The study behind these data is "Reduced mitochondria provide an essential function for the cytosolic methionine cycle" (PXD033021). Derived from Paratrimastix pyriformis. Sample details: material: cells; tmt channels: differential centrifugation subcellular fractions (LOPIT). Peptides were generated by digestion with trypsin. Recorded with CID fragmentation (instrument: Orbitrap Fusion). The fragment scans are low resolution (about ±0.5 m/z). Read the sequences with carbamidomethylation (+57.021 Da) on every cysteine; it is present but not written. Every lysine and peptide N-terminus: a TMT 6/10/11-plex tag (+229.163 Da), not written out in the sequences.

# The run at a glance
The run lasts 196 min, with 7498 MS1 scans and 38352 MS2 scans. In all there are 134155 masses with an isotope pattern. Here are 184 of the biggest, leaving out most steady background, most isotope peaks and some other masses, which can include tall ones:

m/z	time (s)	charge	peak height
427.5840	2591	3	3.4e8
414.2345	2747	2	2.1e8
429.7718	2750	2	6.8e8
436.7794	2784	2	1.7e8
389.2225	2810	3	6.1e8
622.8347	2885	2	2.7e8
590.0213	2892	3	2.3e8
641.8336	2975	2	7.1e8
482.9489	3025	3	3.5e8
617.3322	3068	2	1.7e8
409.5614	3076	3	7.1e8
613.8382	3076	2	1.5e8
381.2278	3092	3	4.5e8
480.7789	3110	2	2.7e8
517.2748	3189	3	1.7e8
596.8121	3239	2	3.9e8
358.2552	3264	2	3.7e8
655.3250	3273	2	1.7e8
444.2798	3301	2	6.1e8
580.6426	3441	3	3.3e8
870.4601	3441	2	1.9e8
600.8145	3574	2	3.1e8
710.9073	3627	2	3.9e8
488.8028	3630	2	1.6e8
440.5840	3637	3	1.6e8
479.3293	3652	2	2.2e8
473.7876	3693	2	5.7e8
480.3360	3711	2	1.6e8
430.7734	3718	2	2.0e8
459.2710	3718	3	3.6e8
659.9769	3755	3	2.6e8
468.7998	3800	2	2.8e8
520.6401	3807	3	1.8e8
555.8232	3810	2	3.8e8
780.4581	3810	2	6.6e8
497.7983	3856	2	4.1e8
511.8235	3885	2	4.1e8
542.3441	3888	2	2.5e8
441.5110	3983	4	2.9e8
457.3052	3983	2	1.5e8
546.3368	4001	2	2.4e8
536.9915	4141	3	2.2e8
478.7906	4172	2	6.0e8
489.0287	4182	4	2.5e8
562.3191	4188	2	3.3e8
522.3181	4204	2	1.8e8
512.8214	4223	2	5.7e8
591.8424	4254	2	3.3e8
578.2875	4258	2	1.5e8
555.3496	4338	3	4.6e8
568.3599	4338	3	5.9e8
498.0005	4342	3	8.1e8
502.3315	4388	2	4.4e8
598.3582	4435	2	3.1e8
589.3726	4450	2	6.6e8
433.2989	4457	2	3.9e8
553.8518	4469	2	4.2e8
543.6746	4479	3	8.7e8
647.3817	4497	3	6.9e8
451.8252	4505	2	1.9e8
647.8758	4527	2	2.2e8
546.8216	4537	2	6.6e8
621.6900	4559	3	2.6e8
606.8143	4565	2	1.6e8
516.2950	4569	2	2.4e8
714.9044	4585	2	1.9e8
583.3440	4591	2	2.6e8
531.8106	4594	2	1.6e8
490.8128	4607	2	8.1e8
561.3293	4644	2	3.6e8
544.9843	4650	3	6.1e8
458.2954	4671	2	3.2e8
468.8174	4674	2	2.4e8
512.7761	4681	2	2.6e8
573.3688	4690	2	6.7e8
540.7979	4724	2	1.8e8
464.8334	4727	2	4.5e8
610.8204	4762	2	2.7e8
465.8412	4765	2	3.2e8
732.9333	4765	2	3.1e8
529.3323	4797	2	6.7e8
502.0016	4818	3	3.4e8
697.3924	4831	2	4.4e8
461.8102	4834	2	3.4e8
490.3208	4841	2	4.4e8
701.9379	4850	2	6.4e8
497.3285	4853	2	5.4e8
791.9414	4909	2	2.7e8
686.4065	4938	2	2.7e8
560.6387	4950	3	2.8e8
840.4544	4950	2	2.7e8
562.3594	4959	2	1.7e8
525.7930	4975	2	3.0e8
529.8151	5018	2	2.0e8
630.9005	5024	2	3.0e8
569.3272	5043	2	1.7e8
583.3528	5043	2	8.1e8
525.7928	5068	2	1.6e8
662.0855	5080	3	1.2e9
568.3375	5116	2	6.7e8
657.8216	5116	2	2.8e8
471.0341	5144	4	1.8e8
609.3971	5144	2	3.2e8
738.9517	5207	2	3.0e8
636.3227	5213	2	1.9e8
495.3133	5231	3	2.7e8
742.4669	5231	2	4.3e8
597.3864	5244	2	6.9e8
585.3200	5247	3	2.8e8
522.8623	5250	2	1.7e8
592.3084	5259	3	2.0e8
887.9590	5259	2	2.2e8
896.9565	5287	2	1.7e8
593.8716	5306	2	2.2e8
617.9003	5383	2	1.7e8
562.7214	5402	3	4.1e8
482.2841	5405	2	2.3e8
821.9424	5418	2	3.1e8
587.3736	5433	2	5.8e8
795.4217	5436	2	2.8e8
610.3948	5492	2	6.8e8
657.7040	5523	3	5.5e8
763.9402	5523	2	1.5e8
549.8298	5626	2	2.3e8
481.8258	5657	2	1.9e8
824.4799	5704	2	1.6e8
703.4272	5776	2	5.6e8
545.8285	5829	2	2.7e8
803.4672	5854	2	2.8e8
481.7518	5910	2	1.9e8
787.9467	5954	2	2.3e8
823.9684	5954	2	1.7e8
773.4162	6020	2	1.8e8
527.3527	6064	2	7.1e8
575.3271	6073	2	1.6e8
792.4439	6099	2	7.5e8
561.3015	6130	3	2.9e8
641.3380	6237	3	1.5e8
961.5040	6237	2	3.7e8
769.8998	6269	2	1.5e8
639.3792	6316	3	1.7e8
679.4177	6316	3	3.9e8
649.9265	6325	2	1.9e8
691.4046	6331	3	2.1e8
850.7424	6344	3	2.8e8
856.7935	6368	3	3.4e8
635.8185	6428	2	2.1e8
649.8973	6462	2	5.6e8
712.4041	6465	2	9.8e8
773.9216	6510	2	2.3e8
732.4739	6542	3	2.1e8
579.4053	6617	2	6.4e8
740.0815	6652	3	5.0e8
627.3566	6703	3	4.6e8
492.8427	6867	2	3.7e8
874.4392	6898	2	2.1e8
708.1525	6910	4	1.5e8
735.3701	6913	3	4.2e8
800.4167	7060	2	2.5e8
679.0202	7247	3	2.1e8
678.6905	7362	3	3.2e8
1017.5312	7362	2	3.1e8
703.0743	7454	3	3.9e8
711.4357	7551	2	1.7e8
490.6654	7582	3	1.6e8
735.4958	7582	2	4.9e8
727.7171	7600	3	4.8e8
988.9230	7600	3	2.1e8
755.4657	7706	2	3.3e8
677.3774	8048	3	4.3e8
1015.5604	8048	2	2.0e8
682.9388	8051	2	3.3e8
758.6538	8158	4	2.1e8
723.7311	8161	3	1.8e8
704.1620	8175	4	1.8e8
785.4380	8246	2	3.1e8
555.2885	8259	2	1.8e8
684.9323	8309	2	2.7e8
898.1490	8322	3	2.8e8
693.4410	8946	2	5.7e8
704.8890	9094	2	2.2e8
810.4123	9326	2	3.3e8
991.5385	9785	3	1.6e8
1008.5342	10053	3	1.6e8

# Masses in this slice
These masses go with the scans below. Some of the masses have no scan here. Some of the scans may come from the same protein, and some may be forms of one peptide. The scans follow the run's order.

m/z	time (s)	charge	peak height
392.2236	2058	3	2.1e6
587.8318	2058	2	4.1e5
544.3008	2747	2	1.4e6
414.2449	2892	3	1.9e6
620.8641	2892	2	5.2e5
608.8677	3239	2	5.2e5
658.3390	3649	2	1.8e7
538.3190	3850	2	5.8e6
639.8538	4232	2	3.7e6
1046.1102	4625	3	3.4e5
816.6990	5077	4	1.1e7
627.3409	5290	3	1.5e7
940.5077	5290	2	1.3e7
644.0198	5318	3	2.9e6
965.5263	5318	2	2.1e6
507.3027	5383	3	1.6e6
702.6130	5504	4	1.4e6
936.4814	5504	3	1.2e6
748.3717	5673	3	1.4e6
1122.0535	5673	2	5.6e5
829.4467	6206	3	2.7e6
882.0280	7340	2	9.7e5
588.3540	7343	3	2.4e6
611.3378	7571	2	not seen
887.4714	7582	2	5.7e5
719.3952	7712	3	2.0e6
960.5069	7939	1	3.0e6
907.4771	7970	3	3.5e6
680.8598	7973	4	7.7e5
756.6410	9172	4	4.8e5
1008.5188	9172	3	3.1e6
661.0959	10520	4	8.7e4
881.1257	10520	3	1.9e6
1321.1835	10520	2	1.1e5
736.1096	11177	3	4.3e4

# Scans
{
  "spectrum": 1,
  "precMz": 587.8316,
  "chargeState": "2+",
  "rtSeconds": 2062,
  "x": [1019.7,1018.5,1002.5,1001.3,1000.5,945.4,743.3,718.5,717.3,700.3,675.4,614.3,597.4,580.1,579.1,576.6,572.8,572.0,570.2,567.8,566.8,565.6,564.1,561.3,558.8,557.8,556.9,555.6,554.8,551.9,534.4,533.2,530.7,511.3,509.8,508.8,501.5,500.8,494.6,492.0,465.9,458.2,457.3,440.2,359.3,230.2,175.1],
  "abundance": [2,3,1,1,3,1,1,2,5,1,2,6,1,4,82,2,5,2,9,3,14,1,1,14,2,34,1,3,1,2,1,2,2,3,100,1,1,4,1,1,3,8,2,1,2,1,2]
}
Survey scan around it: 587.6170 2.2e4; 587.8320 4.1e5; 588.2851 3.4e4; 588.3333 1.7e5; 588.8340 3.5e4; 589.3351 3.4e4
Fragment assignments: 175.1 -> y1, 457.3 -> b6 2+, 458.2 -> y4, 500.8 -> b7 2+, 561.3 -> b3, 579.1 -> precursor-H2O 2+, 614.3 -> y5, 717.3 -> b4, 718.5 -> b4 isotope, 1000.5 -> b7, 1001.3 -> b7 isotope
Proposed sequence: AMERPVSR
Estimated probability: 98%
Protein: Glucose-6-phosphate 1-dehydrogenase (PAPYR_3263, A0ABQ8UN60)

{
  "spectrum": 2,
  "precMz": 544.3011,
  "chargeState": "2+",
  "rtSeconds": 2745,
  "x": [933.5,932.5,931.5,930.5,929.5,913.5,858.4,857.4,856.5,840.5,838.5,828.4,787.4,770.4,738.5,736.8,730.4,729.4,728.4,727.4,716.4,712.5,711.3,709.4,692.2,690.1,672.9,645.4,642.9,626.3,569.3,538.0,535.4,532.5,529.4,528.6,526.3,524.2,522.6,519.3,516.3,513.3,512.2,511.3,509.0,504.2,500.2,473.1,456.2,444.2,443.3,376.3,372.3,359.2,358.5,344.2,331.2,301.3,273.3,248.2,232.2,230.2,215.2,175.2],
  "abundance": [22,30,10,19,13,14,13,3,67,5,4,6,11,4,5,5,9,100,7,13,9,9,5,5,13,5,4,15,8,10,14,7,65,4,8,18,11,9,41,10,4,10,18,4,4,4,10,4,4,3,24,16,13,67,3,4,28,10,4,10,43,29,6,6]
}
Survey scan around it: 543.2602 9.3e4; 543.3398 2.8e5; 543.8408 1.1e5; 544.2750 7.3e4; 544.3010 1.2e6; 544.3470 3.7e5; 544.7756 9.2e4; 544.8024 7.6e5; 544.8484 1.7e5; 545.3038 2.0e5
Fragment assignments: 175.2 -> y1, 215.2 -> y2-NH3, 232.2 -> y2, 331.2 -> a1, 344.2 -> y3-NH3, 359.2 -> b1, 456.2 -> b2, 519.3 -> y5, 535.4 -> precursor-H2O 2+, 569.3 -> b3, 626.3 -> b4, 709.4 -> b5-H2O, 711.3 -> y7-H2O, 727.4 -> b5, 728.4 -> b5 isotope, 729.4 -> y7, 730.4 -> y7 isotope, 828.4 -> a6, 838.5 -> b6-H2O, 856.5 -> b6, 857.4 -> b6 isotope, 913.5 -> b7
Proposed sequence: EPIGTEGR
Estimated probability: 99%
Protein: Glucose-6-phosphate 1-dehydrogenase (PAPYR_3263, A0ABQ8UN60)

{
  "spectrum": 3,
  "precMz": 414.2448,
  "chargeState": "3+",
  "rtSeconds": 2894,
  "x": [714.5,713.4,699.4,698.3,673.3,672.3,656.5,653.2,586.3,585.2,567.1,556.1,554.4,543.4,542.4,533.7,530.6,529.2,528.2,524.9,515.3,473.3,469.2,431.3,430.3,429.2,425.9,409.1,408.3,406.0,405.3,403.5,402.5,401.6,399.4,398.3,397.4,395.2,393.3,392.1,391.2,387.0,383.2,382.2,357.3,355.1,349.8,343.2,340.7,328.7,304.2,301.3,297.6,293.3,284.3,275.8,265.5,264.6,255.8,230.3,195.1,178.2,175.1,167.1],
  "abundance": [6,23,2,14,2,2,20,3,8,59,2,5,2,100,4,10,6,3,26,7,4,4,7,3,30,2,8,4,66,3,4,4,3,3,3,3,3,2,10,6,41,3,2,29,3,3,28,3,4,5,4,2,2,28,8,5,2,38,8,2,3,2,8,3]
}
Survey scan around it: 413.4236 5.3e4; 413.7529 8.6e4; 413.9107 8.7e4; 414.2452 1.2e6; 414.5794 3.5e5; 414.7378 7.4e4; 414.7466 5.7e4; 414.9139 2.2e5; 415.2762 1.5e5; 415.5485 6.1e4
Fragment assignments: 175.1 -> y1, 255.8 -> y4-H2O 2+, 264.6 -> y4 2+, 284.3 -> y5-H2O 2+, 293.3 -> y5 2+, 349.8 -> y6 2+, 391.2 -> y3, 392.1 -> y3 isotope, 408.3 -> precursor-H2O 3+, 430.3 -> b2, 431.3 -> b2 isotope, 515.3 -> a3, 528.2 -> y4, 529.2 -> y4 isotope, 533.7 -> b8 2+, 543.4 -> b3, 585.2 -> y5, 586.3 -> y5 isotope, 656.5 -> b4, 698.3 -> y6, 699.4 -> y6 isotope, 713.4 -> b5, 714.5 -> b5 isotope
Proposed sequence: TVILGHSER
Estimated probability: 99%
Protein: Triosephosphate isomerase (TPI, A0SNX0)

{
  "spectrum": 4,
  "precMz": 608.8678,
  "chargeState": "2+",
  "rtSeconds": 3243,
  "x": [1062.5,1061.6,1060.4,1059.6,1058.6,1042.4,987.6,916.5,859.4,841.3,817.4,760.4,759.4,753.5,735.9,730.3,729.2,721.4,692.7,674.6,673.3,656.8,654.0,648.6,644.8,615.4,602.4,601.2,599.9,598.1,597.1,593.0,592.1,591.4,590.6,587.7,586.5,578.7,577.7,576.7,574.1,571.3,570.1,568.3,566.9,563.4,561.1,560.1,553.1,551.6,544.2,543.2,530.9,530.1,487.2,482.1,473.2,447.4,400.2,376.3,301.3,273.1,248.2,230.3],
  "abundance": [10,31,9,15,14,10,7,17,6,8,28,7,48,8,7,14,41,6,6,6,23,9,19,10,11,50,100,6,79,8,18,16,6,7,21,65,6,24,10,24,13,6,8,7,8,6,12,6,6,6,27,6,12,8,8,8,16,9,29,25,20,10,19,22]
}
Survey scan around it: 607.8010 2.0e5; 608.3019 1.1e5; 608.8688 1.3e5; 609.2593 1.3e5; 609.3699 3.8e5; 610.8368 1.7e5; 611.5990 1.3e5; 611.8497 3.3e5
Fragment assignments: 273.1 -> a1, 301.3 -> b1, 376.3 -> y1, 400.2 -> b2, 447.4 -> y2, 487.2 -> b3, 544.2 -> y3, 599.9 -> precursor-H2O 2+, 602.4 -> b4, 615.4 -> y4, 673.3 -> b5, 817.4 -> y6, 916.5 -> y7
Proposed sequence: AVSDAPAK
Estimated probability: 98%
Protein: DNA-directed RNA polymerase subunit (PAPYR_4329, A0ABQ8UK52)

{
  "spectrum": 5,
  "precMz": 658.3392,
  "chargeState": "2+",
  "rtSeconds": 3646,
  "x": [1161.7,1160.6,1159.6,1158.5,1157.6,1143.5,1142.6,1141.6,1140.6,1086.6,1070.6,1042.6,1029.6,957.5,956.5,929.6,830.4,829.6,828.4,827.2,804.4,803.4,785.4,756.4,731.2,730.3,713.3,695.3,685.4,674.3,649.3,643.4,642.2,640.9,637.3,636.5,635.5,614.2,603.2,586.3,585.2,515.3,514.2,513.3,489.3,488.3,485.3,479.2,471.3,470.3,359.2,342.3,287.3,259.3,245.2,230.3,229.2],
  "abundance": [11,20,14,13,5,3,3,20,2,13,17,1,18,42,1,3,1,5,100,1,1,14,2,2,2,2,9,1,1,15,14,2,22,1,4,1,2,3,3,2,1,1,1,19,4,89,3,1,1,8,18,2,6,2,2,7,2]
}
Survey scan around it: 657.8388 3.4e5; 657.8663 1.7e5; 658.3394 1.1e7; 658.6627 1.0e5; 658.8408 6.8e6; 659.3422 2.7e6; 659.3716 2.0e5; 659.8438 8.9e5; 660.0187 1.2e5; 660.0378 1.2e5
Fragment assignments: 229.2 -> y2-NH3, 259.3 -> a1, 287.3 -> b1, 342.3 -> y3-NH3, 359.2 -> y3, 470.3 -> y4-H2O, 485.3 -> a3, 488.3 -> y4, 489.3 -> y4 isotope, 513.3 -> b3, 514.2 -> b3 isotope, 603.2 -> y5, 614.2 -> a4, 642.2 -> b4, 643.4 -> b4 isotope, 649.3 -> precursor-H2O 2+, 674.3 -> y6, 695.3 -> b5-H2O, 713.3 -> b5, 785.4 -> y7-H2O, 803.4 -> y7, 804.4 -> y7 isotope, 828.4 -> b6, 829.6 -> b6 isotope, 957.5 -> b7, 1029.6 -> y9, 1070.6 -> b8, 1141.6 -> b9, 1142.6 -> b9 isotope
Proposed sequence: GPEEADELAR
Estimated probability: 99%
Protein: Glucose-6-phosphate 1-dehydrogenase (PAPYR_3263, A0ABQ8UN60)

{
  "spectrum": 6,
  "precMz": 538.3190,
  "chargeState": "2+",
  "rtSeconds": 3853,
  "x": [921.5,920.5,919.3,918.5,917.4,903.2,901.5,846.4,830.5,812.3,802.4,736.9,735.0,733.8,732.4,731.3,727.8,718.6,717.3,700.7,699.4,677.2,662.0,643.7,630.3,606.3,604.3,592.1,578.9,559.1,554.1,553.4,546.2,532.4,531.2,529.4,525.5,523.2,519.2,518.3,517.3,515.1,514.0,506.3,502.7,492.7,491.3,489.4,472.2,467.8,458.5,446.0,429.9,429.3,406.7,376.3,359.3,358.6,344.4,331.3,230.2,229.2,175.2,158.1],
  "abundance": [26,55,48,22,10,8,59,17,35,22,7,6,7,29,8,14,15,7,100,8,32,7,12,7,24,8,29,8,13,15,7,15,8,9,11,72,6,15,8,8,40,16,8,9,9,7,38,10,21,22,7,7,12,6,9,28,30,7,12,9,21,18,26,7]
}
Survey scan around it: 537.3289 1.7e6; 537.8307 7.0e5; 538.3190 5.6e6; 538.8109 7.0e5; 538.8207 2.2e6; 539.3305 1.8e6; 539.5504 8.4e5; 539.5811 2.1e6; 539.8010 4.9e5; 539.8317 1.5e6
Fragment assignments: 158.1 -> y1-NH3, 175.2 -> y1, 331.3 -> a1, 359.3 -> y3 or y7 2+, 429.3 -> y4-NH3, 472.2 -> b2, 517.3 -> y5, 518.3 -> y5 isotope, 529.4 -> precursor-H2O 2+, 604.3 -> y6, 630.3 -> b4, 699.4 -> b5-H2O or y7-H2O, 717.3 -> y7 or b5, 802.4 -> a6, 830.5 -> b6, 901.5 -> b7
Proposed sequence: ELSASIAR
Estimated probability: 95%
Protein: Glucose-6-phosphate 1-dehydrogenase (PAPYR_3263, A0ABQ8UN60)

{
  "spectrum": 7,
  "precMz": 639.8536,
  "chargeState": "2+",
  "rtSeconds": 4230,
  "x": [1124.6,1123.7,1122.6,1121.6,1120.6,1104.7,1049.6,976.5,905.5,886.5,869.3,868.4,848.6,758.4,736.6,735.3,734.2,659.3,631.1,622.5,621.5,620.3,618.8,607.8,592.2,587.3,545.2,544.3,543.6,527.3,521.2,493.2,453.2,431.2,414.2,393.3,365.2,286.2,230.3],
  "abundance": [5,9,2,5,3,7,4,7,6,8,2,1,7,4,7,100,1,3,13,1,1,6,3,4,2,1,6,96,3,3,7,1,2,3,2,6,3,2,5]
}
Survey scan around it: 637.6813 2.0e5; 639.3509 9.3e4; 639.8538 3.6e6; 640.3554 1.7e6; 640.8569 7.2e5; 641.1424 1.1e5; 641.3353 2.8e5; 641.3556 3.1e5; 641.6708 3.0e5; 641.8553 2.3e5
Fragment assignments: 365.2 -> a1, 393.3 -> b1, 414.2 -> y4-NH3, 431.2 -> y4, 521.2 -> b2, 527.3 -> y5-NH3, 544.3 -> y5, 545.2 -> y5 isotope, 620.3 -> b3, 621.5 -> b3 isotope, 631.1 -> precursor-H2O 2+, 659.3 -> y6, 735.3 -> b4, 758.4 -> y7, 886.5 -> y8, 905.5 -> b6, 976.5 -> b7, 1104.7 -> b8
Proposed sequence: YQVDIGAQR
Estimated probability: 99%
Protein: DNA-directed RNA polymerase subunit (PAPYR_4329, A0ABQ8UK52)

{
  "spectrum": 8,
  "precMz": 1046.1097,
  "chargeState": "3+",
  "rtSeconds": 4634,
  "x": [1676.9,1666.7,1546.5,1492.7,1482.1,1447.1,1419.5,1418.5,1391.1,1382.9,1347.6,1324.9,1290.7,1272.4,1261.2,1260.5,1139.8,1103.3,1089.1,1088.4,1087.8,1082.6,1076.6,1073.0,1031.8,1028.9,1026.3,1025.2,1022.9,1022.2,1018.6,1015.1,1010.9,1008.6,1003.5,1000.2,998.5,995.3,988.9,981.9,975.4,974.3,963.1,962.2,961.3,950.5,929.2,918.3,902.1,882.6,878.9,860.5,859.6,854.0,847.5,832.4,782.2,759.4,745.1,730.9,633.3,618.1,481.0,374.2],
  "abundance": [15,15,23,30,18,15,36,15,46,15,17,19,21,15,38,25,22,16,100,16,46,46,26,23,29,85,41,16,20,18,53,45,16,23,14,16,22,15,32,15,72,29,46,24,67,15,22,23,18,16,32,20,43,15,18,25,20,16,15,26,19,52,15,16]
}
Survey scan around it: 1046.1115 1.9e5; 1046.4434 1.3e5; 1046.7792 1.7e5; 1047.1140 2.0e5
Fragment assignments: 374.2 -> y3, 618.1 -> y5, 730.9 -> y12 2+, 832.4 -> y7, 859.6 -> b7 or y14 2+, 961.3 -> y8, 962.2 -> y8 isotope, 974.3 -> b8, 981.9 -> y16 2+, 1073.0 -> y18-H2O 2+, 1076.6 -> y9, 1088.4 -> b18 2+, 1103.3 -> b9, 1139.8 -> y19 2+, 1260.5 -> b21 2+, 1261.2 -> y21 2+, 1324.9 -> b22 2+, 1418.5 -> b12, 1482.1 -> b25 2+
Proposed sequence: GAAEGEDDEAEDEERLDDEVDEDQAR
Estimated probability: 99%
Protein: DNA-directed RNA polymerase subunit (PAPYR_4329, A0ABQ8UK52)

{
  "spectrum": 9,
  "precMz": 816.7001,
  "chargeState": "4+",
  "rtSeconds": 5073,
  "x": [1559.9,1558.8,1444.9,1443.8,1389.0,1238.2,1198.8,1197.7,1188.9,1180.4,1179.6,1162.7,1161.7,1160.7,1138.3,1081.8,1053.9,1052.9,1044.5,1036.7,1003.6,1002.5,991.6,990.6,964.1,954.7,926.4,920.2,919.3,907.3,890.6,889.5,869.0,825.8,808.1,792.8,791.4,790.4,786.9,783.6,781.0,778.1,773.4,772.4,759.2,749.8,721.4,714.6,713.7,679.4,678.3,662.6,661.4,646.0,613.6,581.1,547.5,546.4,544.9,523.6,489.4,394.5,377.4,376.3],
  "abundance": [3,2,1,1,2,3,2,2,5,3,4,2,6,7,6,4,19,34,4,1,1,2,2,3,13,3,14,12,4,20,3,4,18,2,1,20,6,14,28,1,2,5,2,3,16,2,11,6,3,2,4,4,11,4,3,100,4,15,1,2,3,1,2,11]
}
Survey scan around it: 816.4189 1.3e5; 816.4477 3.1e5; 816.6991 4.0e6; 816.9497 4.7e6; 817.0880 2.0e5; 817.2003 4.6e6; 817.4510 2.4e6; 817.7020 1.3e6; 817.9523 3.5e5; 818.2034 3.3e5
Fragment assignments: 376.3 -> y1, 377.4 -> y1 isotope, 489.4 -> y2, 546.4 -> y3, 547.5 -> y3 isotope, 581.1 -> b6 2+, 661.4 -> y4, 662.6 -> y4 isotope, 721.4 -> b15 3+, 759.2 -> b16 3+, 778.1 -> y12 2+, 790.4 -> y5, 792.8 -> b17 3+, 889.5 -> y6, 890.6 -> y6 isotope, 926.4 -> y15 2+, 990.6 -> y7, 991.6 -> y7 isotope, 1052.9 -> y17 2+, 1160.7 -> b6, 1161.7 -> b6 isotope
Proposed sequence: AKEEEDPRPAQQPPELTVEDGIK
Estimated probability: 99%
Protein: Phosphatidate cytidylyltransferase (PAPYR_3751, A0ABQ8UPR3)

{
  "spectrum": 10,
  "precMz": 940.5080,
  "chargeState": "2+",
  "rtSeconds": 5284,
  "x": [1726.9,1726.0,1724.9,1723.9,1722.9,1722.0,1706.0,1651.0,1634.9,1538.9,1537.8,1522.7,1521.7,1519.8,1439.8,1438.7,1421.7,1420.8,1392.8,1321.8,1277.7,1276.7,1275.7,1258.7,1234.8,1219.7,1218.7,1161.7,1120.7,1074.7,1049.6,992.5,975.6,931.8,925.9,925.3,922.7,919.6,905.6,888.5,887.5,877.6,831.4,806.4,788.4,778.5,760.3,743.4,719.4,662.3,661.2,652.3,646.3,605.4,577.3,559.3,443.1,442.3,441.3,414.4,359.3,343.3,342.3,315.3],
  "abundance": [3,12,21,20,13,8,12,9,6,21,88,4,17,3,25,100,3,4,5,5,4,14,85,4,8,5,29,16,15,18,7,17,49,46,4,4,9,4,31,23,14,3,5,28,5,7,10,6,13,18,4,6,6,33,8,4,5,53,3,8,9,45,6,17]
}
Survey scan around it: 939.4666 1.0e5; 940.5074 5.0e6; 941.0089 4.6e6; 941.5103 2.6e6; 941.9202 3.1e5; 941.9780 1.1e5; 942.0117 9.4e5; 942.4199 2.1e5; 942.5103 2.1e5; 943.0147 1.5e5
Fragment assignments: 315.3 -> a1, 342.3 -> y3-NH3, 343.3 -> b1, 359.3 -> y3, 414.4 -> a2, 442.3 -> b2, 443.1 -> b2 isotope, 559.3 -> y5, 605.4 -> b3, 646.3 -> y6, 662.3 -> b4, 719.4 -> b5, 743.4 -> y7-NH3, 760.3 -> y7, 778.5 -> a6, 788.4 -> b6-H2O, 806.4 -> b6, 831.4 -> y8, 877.6 -> a7, 887.5 -> b7-H2O, 888.5 -> y9, 905.6 -> b7, 931.8 -> precursor-H2O 2+, 975.6 -> y10, 992.5 -> b8, 1049.6 -> b9, 1074.7 -> y11, 1120.7 -> b10, 1161.7 -> y12, 1218.7 -> y13, 1219.7 -> y13 isotope, 1234.8 -> b11, 1258.7 -> y14-NH3, 1275.7 -> y14, 1276.7 -> y14 isotope, 1321.8 -> b12, 1392.8 -> b13, 1420.8 -> y15-H2O, 1438.7 -> y15, 1439.8 -> y15 isotope, 1519.8 -> y16-H2O, 1521.7 -> b14, 1522.7 -> b14 isotope, 1537.8 -> y16, 1538.9 -> y16 isotope, 1634.9 -> b15, 1706.0 -> b16
Proposed sequence: IVYGGSVSGANSAELAR
Estimated probability: 99%
Protein: Triosephosphate isomerase (TPI, A0SNX0)

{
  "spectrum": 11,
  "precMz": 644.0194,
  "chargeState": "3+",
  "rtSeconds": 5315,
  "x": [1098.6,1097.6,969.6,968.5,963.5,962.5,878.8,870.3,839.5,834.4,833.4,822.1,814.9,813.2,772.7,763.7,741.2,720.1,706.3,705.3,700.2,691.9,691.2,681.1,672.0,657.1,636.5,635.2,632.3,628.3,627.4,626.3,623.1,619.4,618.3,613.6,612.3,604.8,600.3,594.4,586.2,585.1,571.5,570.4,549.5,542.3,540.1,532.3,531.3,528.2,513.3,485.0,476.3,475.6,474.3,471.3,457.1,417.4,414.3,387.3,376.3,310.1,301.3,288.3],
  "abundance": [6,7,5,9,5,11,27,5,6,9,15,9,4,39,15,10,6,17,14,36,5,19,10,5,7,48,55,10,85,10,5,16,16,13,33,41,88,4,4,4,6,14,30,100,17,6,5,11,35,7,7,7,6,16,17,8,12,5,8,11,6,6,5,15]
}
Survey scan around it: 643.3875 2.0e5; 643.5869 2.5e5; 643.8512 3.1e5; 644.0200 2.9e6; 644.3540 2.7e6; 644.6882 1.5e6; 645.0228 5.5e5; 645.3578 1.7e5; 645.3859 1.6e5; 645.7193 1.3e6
Fragment assignments: 288.3 -> y2, 301.3 -> b1, 387.3 -> y3, 414.3 -> b2, 417.4 -> y8 2+, 471.3 -> b3, 474.3 -> y4, 485.0 -> b8 2+, 513.3 -> y5-H2O, 531.3 -> y5, 532.3 -> y5 isotope, 542.3 -> a4, 549.5 -> b9 2+, 570.4 -> b4, 571.5 -> b4 isotope, 600.3 -> y6-H2O, 613.6 -> b10 2+, 618.3 -> y6, 619.4 -> y6 isotope, 657.1 -> b11 2+, 700.2 -> b12 2+, 705.3 -> y7, 706.3 -> y7 isotope, 772.7 -> b14 2+, 813.2 -> b15-H2O 2+, 822.1 -> b15 2+, 833.4 -> y8, 834.4 -> y8 isotope, 839.5 -> b7, 878.8 -> b16 2+, 962.5 -> y9, 963.5 -> y9 isotope, 968.5 -> b8, 969.6 -> b8 isotope, 1097.6 -> b9, 1098.6 -> b9 isotope
Proposed sequence: ALGVAPTEEQSSGSVLR
Estimated probability: 99%
Protein: U4/U6 small nuclear ribonucleoprotein PRP31 (PAPYR_12034, A0ABQ8U9I8)

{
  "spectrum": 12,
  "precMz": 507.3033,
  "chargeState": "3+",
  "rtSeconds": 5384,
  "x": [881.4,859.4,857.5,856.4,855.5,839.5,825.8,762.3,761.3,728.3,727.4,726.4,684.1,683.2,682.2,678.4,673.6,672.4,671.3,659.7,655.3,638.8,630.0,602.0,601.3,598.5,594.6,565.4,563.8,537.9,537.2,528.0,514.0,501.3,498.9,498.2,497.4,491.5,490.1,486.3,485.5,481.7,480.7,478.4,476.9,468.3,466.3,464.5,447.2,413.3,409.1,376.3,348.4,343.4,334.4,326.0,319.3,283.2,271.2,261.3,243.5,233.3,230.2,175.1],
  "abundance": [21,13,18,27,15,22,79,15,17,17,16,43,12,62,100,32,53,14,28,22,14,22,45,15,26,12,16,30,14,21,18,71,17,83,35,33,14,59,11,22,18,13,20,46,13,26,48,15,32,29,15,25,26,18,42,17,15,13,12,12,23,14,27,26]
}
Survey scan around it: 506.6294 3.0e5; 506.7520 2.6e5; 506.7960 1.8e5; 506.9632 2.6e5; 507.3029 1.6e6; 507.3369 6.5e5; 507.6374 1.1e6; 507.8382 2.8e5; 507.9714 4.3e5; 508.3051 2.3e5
Fragment assignments: 175.1 -> y1, 243.5 -> b2 2+, 283.2 -> y5 2+, 319.3 -> y3, 348.4 -> b4 2+, 413.3 -> y7 2+, 466.3 -> y4, 468.3 -> b2-NH3, 478.4 -> b6 2+, 485.5 -> b2, 501.3 -> precursor-H2O 3+, 528.0 -> b7 2+, 565.4 -> y5, 630.0 -> b9 2+, 673.6 -> b10 2+, 728.3 -> y6
Proposed sequence: VRPIPYVFGSR
Estimated probability: 99%
Protein: Glucose-6-phosphate 1-dehydrogenase (PAPYR_3263, A0ABQ8UN60)

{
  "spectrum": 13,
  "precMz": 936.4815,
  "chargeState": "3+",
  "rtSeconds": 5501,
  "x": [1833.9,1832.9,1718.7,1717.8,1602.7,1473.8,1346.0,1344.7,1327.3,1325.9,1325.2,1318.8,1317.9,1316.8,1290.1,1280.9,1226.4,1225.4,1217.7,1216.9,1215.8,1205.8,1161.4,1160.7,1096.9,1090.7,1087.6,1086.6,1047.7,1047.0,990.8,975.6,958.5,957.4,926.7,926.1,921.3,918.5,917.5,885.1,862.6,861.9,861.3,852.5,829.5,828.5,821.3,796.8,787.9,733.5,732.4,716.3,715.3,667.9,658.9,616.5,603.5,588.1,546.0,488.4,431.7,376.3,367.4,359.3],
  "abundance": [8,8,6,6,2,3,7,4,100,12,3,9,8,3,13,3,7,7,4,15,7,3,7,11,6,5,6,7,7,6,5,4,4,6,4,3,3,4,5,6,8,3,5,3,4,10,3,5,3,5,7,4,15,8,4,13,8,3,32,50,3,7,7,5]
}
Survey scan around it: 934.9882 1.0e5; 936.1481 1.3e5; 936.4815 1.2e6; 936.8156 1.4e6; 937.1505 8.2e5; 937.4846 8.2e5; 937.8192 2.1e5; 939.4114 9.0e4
Fragment assignments: 367.4 -> y2 2+, 376.3 -> y1, 488.4 -> b2 or y4 2+, 546.0 -> y5 2+, 603.5 -> y6 2+, 616.5 -> b4, 667.9 -> y7 2+, 715.3 -> b5, 716.3 -> b5 isotope, 828.5 -> b6, 829.5 -> b6 isotope, 862.6 -> y3, 926.1 -> y11 2+, 957.4 -> b7, 958.5 -> b7 isotope, 975.6 -> y4, 990.8 -> y12 2+, 1086.6 -> b8, 1087.6 -> b8 isotope, 1090.7 -> y5, 1096.9 -> y14 2+, 1160.7 -> y16 2+, 1205.8 -> y6, 1215.8 -> b9, 1216.9 -> b17 2+, 1225.4 -> y17 2+, 1317.9 -> y7-NH3, 1344.7 -> b10, 1473.8 -> b11, 1602.7 -> b12, 1717.8 -> b13, 1718.7 -> b13 isotope, 1832.9 -> b14, 1833.9 -> b14 isotope
Proposed sequence: EEGAVLEEEEEEDDIEKK
Estimated probability: 99%
Protein: U4/U6 small nuclear ribonucleoprotein PRP31 (PAPYR_12034, A0ABQ8U9I8)

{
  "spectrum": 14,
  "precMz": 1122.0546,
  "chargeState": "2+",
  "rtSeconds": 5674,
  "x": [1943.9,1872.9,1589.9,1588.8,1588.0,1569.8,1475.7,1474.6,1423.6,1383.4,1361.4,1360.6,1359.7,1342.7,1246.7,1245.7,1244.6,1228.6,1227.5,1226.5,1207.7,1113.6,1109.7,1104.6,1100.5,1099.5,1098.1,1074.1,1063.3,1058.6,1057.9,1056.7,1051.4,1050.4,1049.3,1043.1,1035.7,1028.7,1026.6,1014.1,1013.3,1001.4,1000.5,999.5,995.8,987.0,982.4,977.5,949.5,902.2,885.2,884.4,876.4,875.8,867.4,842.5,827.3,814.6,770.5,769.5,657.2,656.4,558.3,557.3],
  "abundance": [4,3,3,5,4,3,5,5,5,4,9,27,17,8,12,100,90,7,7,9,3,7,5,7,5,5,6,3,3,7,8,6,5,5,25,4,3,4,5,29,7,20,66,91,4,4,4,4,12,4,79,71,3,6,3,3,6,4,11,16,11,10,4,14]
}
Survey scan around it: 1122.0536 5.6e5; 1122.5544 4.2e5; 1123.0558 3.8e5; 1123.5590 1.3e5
Fragment assignments: 557.3 -> b4, 558.3 -> b4 isotope, 656.4 -> b5, 769.5 -> b6, 867.4 -> b7-NH3, 884.4 -> b7 or b15 2+, 977.5 -> y8, 982.4 -> b8-NH3, 999.5 -> b8, 1000.5 -> b8 isotope, 1049.3 -> b18 2+, 1056.7 -> b9, 1226.5 -> y11-H2O, 1244.6 -> y11, 1359.7 -> y12, 1474.6 -> y13, 1475.7 -> y13 isotope, 1569.8 -> y14-H2O
Proposed sequence: AAGQVLDDGPLRETDEEAQ
Estimated probability: 99%
Protein: DNA-directed RNA polymerase subunit (PAPYR_4329, A0ABQ8UK52)

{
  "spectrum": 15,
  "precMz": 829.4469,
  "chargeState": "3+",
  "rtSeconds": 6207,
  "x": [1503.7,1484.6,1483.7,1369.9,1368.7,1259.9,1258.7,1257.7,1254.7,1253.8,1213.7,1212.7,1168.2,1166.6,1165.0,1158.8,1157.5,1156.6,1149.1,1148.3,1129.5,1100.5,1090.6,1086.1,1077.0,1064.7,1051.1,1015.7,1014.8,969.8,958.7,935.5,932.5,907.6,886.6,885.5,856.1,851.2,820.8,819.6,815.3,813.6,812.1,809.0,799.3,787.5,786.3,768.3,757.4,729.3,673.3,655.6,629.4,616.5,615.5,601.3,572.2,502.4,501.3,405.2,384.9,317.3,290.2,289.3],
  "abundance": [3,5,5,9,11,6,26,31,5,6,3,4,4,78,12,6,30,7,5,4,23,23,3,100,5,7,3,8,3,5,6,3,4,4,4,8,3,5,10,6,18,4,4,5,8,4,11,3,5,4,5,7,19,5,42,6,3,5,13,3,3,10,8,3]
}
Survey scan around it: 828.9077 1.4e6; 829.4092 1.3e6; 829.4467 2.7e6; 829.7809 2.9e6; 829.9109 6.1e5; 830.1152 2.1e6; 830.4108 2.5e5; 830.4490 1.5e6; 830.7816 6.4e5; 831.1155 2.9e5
Fragment assignments: 289.3 -> a1, 317.3 -> b1, 501.3 -> b3, 502.4 -> b3 isotope, 601.3 -> y5-NH3, 615.5 -> b10 2+, 629.4 -> y12 2+, 673.3 -> b5, 786.3 -> b6, 787.5 -> b6 isotope, 815.3 -> y8-H2O, 851.2 -> y16 2+, 856.1 -> b15 2+, 885.5 -> b7, 886.6 -> b7 isotope, 907.6 -> y17 2+, 932.5 -> y9, 1064.7 -> b19 2+, 1100.5 -> b20 2+, 1156.6 -> b21 2+, 1212.7 -> b10-NH3, 1213.7 -> b10-NH3 isotope, 1257.7 -> y12, 1258.7 -> y12 isotope
Proposed sequence: SPSATIVMGRPPMVGTGCVALR
Estimated probability: 99%
Protein: DNA-directed RNA polymerase subunit (PAPYR_4329, A0ABQ8UK52)

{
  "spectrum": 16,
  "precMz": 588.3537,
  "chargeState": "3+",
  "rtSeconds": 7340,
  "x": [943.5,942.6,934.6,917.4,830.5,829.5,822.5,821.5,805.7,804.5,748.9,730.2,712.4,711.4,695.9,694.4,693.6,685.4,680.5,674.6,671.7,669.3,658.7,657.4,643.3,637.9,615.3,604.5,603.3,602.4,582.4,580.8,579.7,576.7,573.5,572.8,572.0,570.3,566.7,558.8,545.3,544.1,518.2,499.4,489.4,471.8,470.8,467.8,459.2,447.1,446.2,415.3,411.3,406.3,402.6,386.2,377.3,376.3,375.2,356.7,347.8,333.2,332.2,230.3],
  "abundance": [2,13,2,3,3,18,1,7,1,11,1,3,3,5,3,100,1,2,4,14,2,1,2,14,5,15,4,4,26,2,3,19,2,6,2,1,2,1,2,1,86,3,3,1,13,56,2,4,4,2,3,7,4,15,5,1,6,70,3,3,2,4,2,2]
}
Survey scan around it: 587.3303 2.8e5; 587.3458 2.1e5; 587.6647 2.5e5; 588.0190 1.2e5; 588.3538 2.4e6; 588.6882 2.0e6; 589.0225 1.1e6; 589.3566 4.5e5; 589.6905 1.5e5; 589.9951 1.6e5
Fragment assignments: 376.3 -> y1, 377.3 -> y1 isotope, 406.3 -> b6-H2O 2+, 411.3 -> y5 2+, 415.3 -> b6 2+, 467.8 -> y6 2+, 471.8 -> b7 2+, 489.4 -> y2, 545.3 -> b8 2+, 580.8 -> b9 2+, 603.3 -> y3, 604.5 -> y3 isotope, 637.9 -> b10 2+, 643.3 -> b4, 657.4 -> y4-NH3, 674.6 -> y10 2+ or y4, 694.4 -> b11 2+, 804.5 -> y5-NH3, 805.7 -> y5-NH3 isotope, 821.5 -> y5, 822.5 -> y5 isotope, 829.5 -> b6, 830.5 -> b6 isotope, 934.6 -> y6, 942.6 -> b7, 943.5 -> b7 isotope
Proposed sequence: GEQVSVIFANIK
Estimated probability: 99%
Protein: FACT complex subunit (PAPYR_6501, A0ABQ8UM38)

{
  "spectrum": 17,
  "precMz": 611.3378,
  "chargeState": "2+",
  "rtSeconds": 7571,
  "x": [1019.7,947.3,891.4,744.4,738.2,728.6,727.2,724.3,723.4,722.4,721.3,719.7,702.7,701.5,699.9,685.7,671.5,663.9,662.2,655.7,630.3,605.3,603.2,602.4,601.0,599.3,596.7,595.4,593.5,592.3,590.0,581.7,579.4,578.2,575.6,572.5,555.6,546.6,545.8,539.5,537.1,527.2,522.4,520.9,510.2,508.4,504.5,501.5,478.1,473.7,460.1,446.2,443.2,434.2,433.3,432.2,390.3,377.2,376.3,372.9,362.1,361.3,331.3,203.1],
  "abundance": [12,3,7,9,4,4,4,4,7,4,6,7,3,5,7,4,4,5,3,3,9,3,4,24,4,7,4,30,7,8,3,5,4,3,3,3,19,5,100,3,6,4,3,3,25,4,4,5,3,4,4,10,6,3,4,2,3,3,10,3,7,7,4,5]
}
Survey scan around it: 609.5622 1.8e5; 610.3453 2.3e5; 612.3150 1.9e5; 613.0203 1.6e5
Fragment assignments: 203.1 -> y2, 432.2 -> a2, 478.1 -> y4, 592.3 -> y5, 602.4 -> precursor-H2O 2+, 630.3 -> b4, 727.2 -> b5-NH3, 744.4 -> b5, 1019.7 -> b7
Proposed sequence: TEGINFQAL
Estimated probability: 99%
Protein: DNA-directed RNA polymerase subunit (PAPYR_4329, A0ABQ8UK52)

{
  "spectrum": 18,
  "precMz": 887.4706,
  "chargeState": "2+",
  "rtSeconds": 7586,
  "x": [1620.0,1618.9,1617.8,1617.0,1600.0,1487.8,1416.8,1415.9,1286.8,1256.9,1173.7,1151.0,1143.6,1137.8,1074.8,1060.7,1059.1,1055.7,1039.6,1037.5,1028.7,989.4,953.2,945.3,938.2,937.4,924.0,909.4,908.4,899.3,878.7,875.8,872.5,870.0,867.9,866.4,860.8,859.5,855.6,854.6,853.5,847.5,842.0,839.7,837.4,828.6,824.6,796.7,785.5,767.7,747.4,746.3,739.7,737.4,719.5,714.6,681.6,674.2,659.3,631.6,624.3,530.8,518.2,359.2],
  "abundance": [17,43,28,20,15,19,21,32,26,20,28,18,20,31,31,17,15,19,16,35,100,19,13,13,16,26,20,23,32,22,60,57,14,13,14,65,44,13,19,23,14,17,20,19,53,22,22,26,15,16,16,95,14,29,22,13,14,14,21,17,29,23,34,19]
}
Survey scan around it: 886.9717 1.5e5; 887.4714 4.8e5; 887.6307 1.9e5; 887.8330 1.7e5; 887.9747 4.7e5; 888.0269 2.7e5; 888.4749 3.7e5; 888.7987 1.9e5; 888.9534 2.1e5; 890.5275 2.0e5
Fragment assignments: 359.2 -> y3, 518.2 -> b3, 631.6 -> b4, 714.6 -> y6, 746.3 -> b5, 747.4 -> b5 isotope, 785.5 -> y7, 847.5 -> a6, 875.8 -> b6, 878.7 -> precursor-H2O 2+, 989.4 -> b7, 1028.7 -> y9, 1060.7 -> b8, 1143.6 -> y10, 1173.7 -> b9, 1256.9 -> y11, 1286.8 -> b10, 1415.9 -> b11, 1487.8 -> y13, 1600.0 -> b13
Proposed sequence: GACIDENALIEALR
Estimated probability: 99%
Protein: Glyoxylate reductase (PAPYR_9595, A0ABQ8UBM3)

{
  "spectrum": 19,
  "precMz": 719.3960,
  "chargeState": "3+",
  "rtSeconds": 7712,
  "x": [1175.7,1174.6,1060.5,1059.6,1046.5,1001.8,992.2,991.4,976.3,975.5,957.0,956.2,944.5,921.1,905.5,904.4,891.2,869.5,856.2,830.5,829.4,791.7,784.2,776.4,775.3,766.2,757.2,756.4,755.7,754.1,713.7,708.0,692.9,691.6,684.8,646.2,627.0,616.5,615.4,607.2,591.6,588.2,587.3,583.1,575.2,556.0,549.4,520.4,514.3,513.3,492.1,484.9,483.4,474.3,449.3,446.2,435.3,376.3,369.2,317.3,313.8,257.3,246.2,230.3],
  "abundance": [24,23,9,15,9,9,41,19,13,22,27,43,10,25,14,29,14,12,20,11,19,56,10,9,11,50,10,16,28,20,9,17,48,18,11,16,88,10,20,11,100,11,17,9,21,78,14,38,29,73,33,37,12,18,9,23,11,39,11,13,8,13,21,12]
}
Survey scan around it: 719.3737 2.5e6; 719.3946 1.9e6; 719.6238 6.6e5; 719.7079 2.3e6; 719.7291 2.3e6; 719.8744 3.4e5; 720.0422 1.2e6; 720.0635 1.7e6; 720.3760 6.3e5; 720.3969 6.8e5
Fragment assignments: 257.3 -> y2 2+, 313.8 -> y3 2+, 376.3 -> y1, 435.3 -> y5 2+, 474.3 -> b2, 492.1 -> y6 2+, 513.3 -> y2, 514.3 -> y2 isotope, 549.4 -> y7 2+, 587.3 -> b3, 607.2 -> y8 2+, 713.7 -> precursor-H2O 3+, 766.2 -> b11 2+, 829.4 -> b5, 830.5 -> b5 isotope, 869.5 -> y5, 891.2 -> b13 2+, 944.5 -> b6, 1059.6 -> b7, 1060.5 -> b7 isotope, 1174.6 -> b8
Proposed sequence: MLIEIDDDLNEIHK
Estimated probability: 99%
Protein: U4/U6 small nuclear ribonucleoprotein PRP31 (PAPYR_12034, A0ABQ8U9I8)

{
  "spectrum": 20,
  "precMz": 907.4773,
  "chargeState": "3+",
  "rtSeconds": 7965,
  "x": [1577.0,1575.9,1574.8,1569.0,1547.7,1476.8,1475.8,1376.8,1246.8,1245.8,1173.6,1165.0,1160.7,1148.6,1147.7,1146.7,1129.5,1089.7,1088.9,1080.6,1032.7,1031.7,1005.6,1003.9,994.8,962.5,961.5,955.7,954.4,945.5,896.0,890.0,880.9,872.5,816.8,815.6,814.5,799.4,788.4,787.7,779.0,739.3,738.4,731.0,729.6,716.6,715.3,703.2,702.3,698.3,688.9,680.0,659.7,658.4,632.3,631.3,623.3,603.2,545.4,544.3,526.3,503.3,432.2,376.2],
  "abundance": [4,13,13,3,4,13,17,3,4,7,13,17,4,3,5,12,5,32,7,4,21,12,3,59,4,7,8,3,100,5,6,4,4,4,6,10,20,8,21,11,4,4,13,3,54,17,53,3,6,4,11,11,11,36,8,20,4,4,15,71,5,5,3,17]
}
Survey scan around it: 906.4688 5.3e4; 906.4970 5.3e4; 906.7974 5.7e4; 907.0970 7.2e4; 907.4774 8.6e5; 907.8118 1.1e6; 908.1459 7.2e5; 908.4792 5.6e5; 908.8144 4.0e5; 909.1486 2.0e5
Fragment assignments: 376.2 -> y1, 503.3 -> b2, 526.3 -> y3-H2O, 544.3 -> y3, 545.4 -> y3 isotope, 623.3 -> y10 2+, 631.3 -> b3, 632.3 -> b3 isotope, 658.4 -> y4, 680.0 -> b10-H2O 2+, 688.9 -> b10 2+, 698.3 -> y5-NH3, 715.3 -> y5, 729.6 -> b11-H2O 2+, 738.4 -> b11 2+, 779.0 -> b12-H2O 2+, 787.7 -> b12 2+, 799.4 -> b5, 814.5 -> y6, 815.6 -> y6 isotope, 872.5 -> a6, 954.4 -> b15 2+, 961.5 -> y7, 1003.9 -> b16 2+, 1089.7 -> y8, 1146.7 -> y9, 1147.7 -> y9 isotope, 1173.6 -> b20 2+, 1245.8 -> y10, 1246.8 -> y10 isotope, 1475.8 -> b11, 1476.8 -> b11 isotope, 1574.8 -> b12, 1575.9 -> b12 isotope
Proposed sequence: CIQPATMEDTVVGQFVGNPAK
Estimated probability: 99%
Protein: Glucose-6-phosphate 1-dehydrogenase (PAPYR_3263, A0ABQ8UN60)

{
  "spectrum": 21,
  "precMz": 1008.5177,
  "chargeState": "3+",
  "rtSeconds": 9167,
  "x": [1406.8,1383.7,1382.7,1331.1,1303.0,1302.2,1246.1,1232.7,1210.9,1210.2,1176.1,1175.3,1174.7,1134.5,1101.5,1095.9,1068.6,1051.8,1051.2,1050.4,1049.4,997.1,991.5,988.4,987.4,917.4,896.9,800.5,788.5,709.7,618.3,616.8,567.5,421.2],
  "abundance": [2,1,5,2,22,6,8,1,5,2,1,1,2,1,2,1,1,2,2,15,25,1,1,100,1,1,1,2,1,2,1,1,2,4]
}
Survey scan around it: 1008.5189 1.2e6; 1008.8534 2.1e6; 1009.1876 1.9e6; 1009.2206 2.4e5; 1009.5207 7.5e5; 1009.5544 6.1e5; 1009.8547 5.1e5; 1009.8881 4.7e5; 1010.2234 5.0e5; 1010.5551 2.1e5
Fragment assignments: 421.2 -> y3, 988.4 -> b15 2+, 1049.4 -> y9, 1050.4 -> y9 isotope, 1174.7 -> b18 2+, 1210.2 -> b19 2+, 1246.1 -> b20 2+, 1302.2 -> b21 2+
Proposed sequence: CPDVDGFLVGGASLKPEFAAICQN
Estimated probability: 90%
Protein: Triosephosphate isomerase (TPI, A0SNX0)

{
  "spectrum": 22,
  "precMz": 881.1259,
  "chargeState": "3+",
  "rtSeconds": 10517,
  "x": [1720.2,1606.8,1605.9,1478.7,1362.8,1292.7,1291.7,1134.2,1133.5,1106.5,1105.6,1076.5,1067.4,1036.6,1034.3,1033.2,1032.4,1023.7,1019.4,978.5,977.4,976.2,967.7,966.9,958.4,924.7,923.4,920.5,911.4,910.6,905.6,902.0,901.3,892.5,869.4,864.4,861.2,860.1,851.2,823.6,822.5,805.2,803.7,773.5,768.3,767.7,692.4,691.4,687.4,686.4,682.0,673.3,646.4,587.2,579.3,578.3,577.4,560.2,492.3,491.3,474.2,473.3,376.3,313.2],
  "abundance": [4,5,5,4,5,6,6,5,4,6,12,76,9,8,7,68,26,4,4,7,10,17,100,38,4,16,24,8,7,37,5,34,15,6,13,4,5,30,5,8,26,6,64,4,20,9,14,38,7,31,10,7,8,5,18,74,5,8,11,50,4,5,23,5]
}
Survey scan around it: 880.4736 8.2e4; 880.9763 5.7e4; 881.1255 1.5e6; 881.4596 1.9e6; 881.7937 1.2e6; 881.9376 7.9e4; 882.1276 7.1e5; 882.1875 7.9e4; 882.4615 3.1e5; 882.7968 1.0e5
Fragment assignments: 376.3 -> y1, 473.3 -> y2-H2O, 491.3 -> y2, 492.3 -> y2 isotope, 578.3 -> y3, 579.3 -> y3 isotope, 587.2 -> b3, 682.0 -> b10 2+, 686.4 -> b4, 687.4 -> b4 isotope, 691.4 -> y4, 692.4 -> y4 isotope, 768.3 -> b12 2+, 773.5 -> b5, 803.7 -> b13 2+, 822.5 -> y5, 823.6 -> y5 isotope, 860.1 -> b14 2+, 901.3 -> b15-H2O 2+, 910.6 -> b15 2+, 923.4 -> y6, 966.9 -> b16-H2O 2+, 976.2 -> b16 2+, 1023.7 -> b17-H2O 2+, 1032.4 -> b17 2+, 1036.6 -> y7, 1067.4 -> b18-H2O 2+ or b18-NH3 2+, 1076.5 -> b18 2+, 1105.6 -> b8, 1106.5 -> b8 isotope, 1133.5 -> b19 2+, 1291.7 -> b9, 1292.7 -> b9 isotope, 1362.8 -> b10, 1605.9 -> b13, 1606.8 -> b13 isotope
Proposed sequence: DELVSGFQWADGALTMLSDK
Estimated probability: 99%
Protein: Glyoxylate reductase (PAPYR_9595, A0ABQ8UBM3)

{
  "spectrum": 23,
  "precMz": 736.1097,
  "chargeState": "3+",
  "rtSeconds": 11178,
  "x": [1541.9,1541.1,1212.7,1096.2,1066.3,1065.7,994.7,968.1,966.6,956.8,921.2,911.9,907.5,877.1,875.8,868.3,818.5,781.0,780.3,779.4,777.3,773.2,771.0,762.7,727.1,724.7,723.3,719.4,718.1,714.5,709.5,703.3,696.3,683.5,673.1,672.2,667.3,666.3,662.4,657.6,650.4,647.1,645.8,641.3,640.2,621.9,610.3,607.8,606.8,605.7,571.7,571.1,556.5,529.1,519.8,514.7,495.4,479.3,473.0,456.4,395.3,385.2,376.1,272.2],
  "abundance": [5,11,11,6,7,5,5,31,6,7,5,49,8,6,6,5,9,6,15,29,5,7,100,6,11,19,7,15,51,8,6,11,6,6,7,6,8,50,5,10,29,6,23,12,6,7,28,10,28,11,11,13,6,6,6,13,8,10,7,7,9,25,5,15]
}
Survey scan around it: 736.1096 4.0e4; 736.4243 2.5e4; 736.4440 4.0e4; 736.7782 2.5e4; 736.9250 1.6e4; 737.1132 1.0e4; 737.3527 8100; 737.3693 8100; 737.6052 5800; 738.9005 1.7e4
Fragment assignments: 272.2 -> y2, 385.2 -> y3, 456.4 -> y4, 479.3 -> b8 2+, 514.7 -> b9 2+, 571.7 -> b10 2+, 606.8 -> b11 2+, 641.3 -> b12-H2O 2+, 650.4 -> b12 2+, 666.3 -> y6, 667.3 -> y6 isotope, 714.5 -> b13 2+, 771.0 -> b14 2+, 779.4 -> y7, 780.3 -> y7 isotope, 907.5 -> y8, 911.9 -> b17 2+, 968.1 -> b18 2+, 994.7 -> y9, 1065.7 -> y10, 1212.7 -> b11
Proposed sequence: SALSNALAALASQLPLALPR
Estimated probability: 90%
Protein: Importin N-terminal domain-containing protein (PAPYR_5789, A0ABQ8ULN6)

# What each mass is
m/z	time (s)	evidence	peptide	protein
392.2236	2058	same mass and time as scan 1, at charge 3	AMERPVSR	Glucose-6-phosphate 1-dehydrogenase (A0ABQ8UN60)
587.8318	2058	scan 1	AMERPVSR	Glucose-6-phosphate 1-dehydrogenase (A0ABQ8UN60)
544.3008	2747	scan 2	EPIGTEGR	Glucose-6-phosphate 1-dehydrogenase (A0ABQ8UN60)
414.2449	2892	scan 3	TVILGHSER	TPI
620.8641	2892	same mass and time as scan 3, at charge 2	TVILGHSER	TPI
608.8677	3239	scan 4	AVSDAPAK	DNA-directed RNA polymerase subunit (A0ABQ8UK52)
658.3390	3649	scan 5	GPEEADELAR	Glucose-6-phosphate 1-dehydrogenase (A0ABQ8UN60)
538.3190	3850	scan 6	ELSASIAR	Glucose-6-phosphate 1-dehydrogenase (A0ABQ8UN60)
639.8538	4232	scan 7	YQVDIGAQR	DNA-directed RNA polymerase subunit (A0ABQ8UK52)
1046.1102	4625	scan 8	GAAEGEDDEAEDEERLDDEVDEDQAR	DNA-directed RNA polymerase subunit (A0ABQ8UK52)
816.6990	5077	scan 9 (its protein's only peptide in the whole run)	AKEEEDPRPAQQPPELTVEDGIK	Phosphatidate cytidylyltransferase (A0ABQ8UPR3) (rests on one peptide)
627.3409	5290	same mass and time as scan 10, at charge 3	IVYGGSVSGANSAELAR	TPI
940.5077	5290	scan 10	IVYGGSVSGANSAELAR	TPI
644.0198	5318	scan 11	ALGVAPTEEQSSGSVLR	U4/U6 small nuclear ribonucleoprotein PRP31 (A0ABQ8U9I8)
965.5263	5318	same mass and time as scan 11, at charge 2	ALGVAPTEEQSSGSVLR	U4/U6 small nuclear ribonucleoprotein PRP31 (A0ABQ8U9I8)
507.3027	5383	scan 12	VRPIPYVFGSR	Glucose-6-phosphate 1-dehydrogenase (A0ABQ8UN60)
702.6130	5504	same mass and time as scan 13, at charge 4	EEGAVLEEEEEEDDIEKK	U4/U6 small nuclear ribonucleoprotein PRP31 (A0ABQ8U9I8)
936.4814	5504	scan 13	EEGAVLEEEEEEDDIEKK	U4/U6 small nuclear ribonucleoprotein PRP31 (A0ABQ8U9I8)
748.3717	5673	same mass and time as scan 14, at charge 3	AAGQVLDDGPLRETDEEAQ	DNA-directed RNA polymerase subunit (A0ABQ8UK52)
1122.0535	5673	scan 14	AAGQVLDDGPLRETDEEAQ	DNA-directed RNA polymerase subunit (A0ABQ8UK52)
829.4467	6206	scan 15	SPSATIVMGRPPMVGTGCVALR	DNA-directed RNA polymerase subunit (A0ABQ8UK52)
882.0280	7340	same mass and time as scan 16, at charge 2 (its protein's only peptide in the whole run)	GEQVSVIFANIK	FACT complex subunit (A0ABQ8UM38) (rests on one peptide)
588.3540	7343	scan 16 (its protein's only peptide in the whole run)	GEQVSVIFANIK	FACT complex subunit (A0ABQ8UM38) (rests on one peptide)
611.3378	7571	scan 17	TEGINFQAL	DNA-directed RNA polymerase subunit (A0ABQ8UK52)
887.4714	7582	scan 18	GACIDENALIEALR	Glyoxylate reductase (A0ABQ8UBM3)
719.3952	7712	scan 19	MLIEIDDDLNEIHK	U4/U6 small nuclear ribonucleoprotein PRP31 (A0ABQ8U9I8)
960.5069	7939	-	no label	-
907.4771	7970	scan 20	CIQPATMEDTVVGQFVGNPAK	Glucose-6-phosphate 1-dehydrogenase (A0ABQ8UN60)
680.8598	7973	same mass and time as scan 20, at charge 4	CIQPATMEDTVVGQFVGNPAK	Glucose-6-phosphate 1-dehydrogenase (A0ABQ8UN60)
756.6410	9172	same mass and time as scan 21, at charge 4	CPDVDGFLVGGASLKPEFAAICQN	TPI
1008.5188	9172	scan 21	CPDVDGFLVGGASLKPEFAAICQN	TPI
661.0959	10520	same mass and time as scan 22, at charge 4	DELVSGFQWADGALTMLSDK	Glyoxylate reductase (A0ABQ8UBM3)
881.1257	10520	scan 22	DELVSGFQWADGALTMLSDK	Glyoxylate reductase (A0ABQ8UBM3)
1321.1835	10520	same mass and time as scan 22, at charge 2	DELVSGFQWADGALTMLSDK	Glyoxylate reductase (A0ABQ8UBM3)
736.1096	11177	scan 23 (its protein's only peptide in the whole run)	SALSNALAALASQLPLALPR	Importin N-terminal domain-containing protein (A0ABQ8ULN6) (rests on one peptide)

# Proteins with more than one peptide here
- Scans 1, 2, 5, 6, 12 and 20: 6 peptides of Glucose-6-phosphate 1-dehydrogenase (PAPYR_3263, A0ABQ8UN60). These scans cover residues 739-746, 796-803, 829-836, 851-871 and 1035-1055 of its 1077 residues.
- Scans 3, 10 and 21: 3 peptides of Triosephosphate isomerase (TPI, A0SNX0). These scans cover residues 93-101 and 209-249 of its 256 residues.
- Scans 4, 7, 8, 14, 15 and 17: 6 peptides of DNA-directed RNA polymerase subunit (PAPYR_4329, A0ABQ8UK52). These scans cover residues 1457-1464, 1508-1533, 1679-1687, 1727-1735, 1843-1864 and 1941-1959 of its 1959 residues.
- Scans 11, 13 and 19: 3 peptides of U4/U6 small nuclear ribonucleoprotein PRP31 (PAPYR_12034, A0ABQ8U9I8). These scans cover residues 43-77 and 118-131 of its 446 residues.
- Scans 18 and 22: 2 peptides of Glyoxylate reductase (PAPYR_9595, A0ABQ8UBM3). These scans cover residues 24-43 and 224-237 of its 304 residues.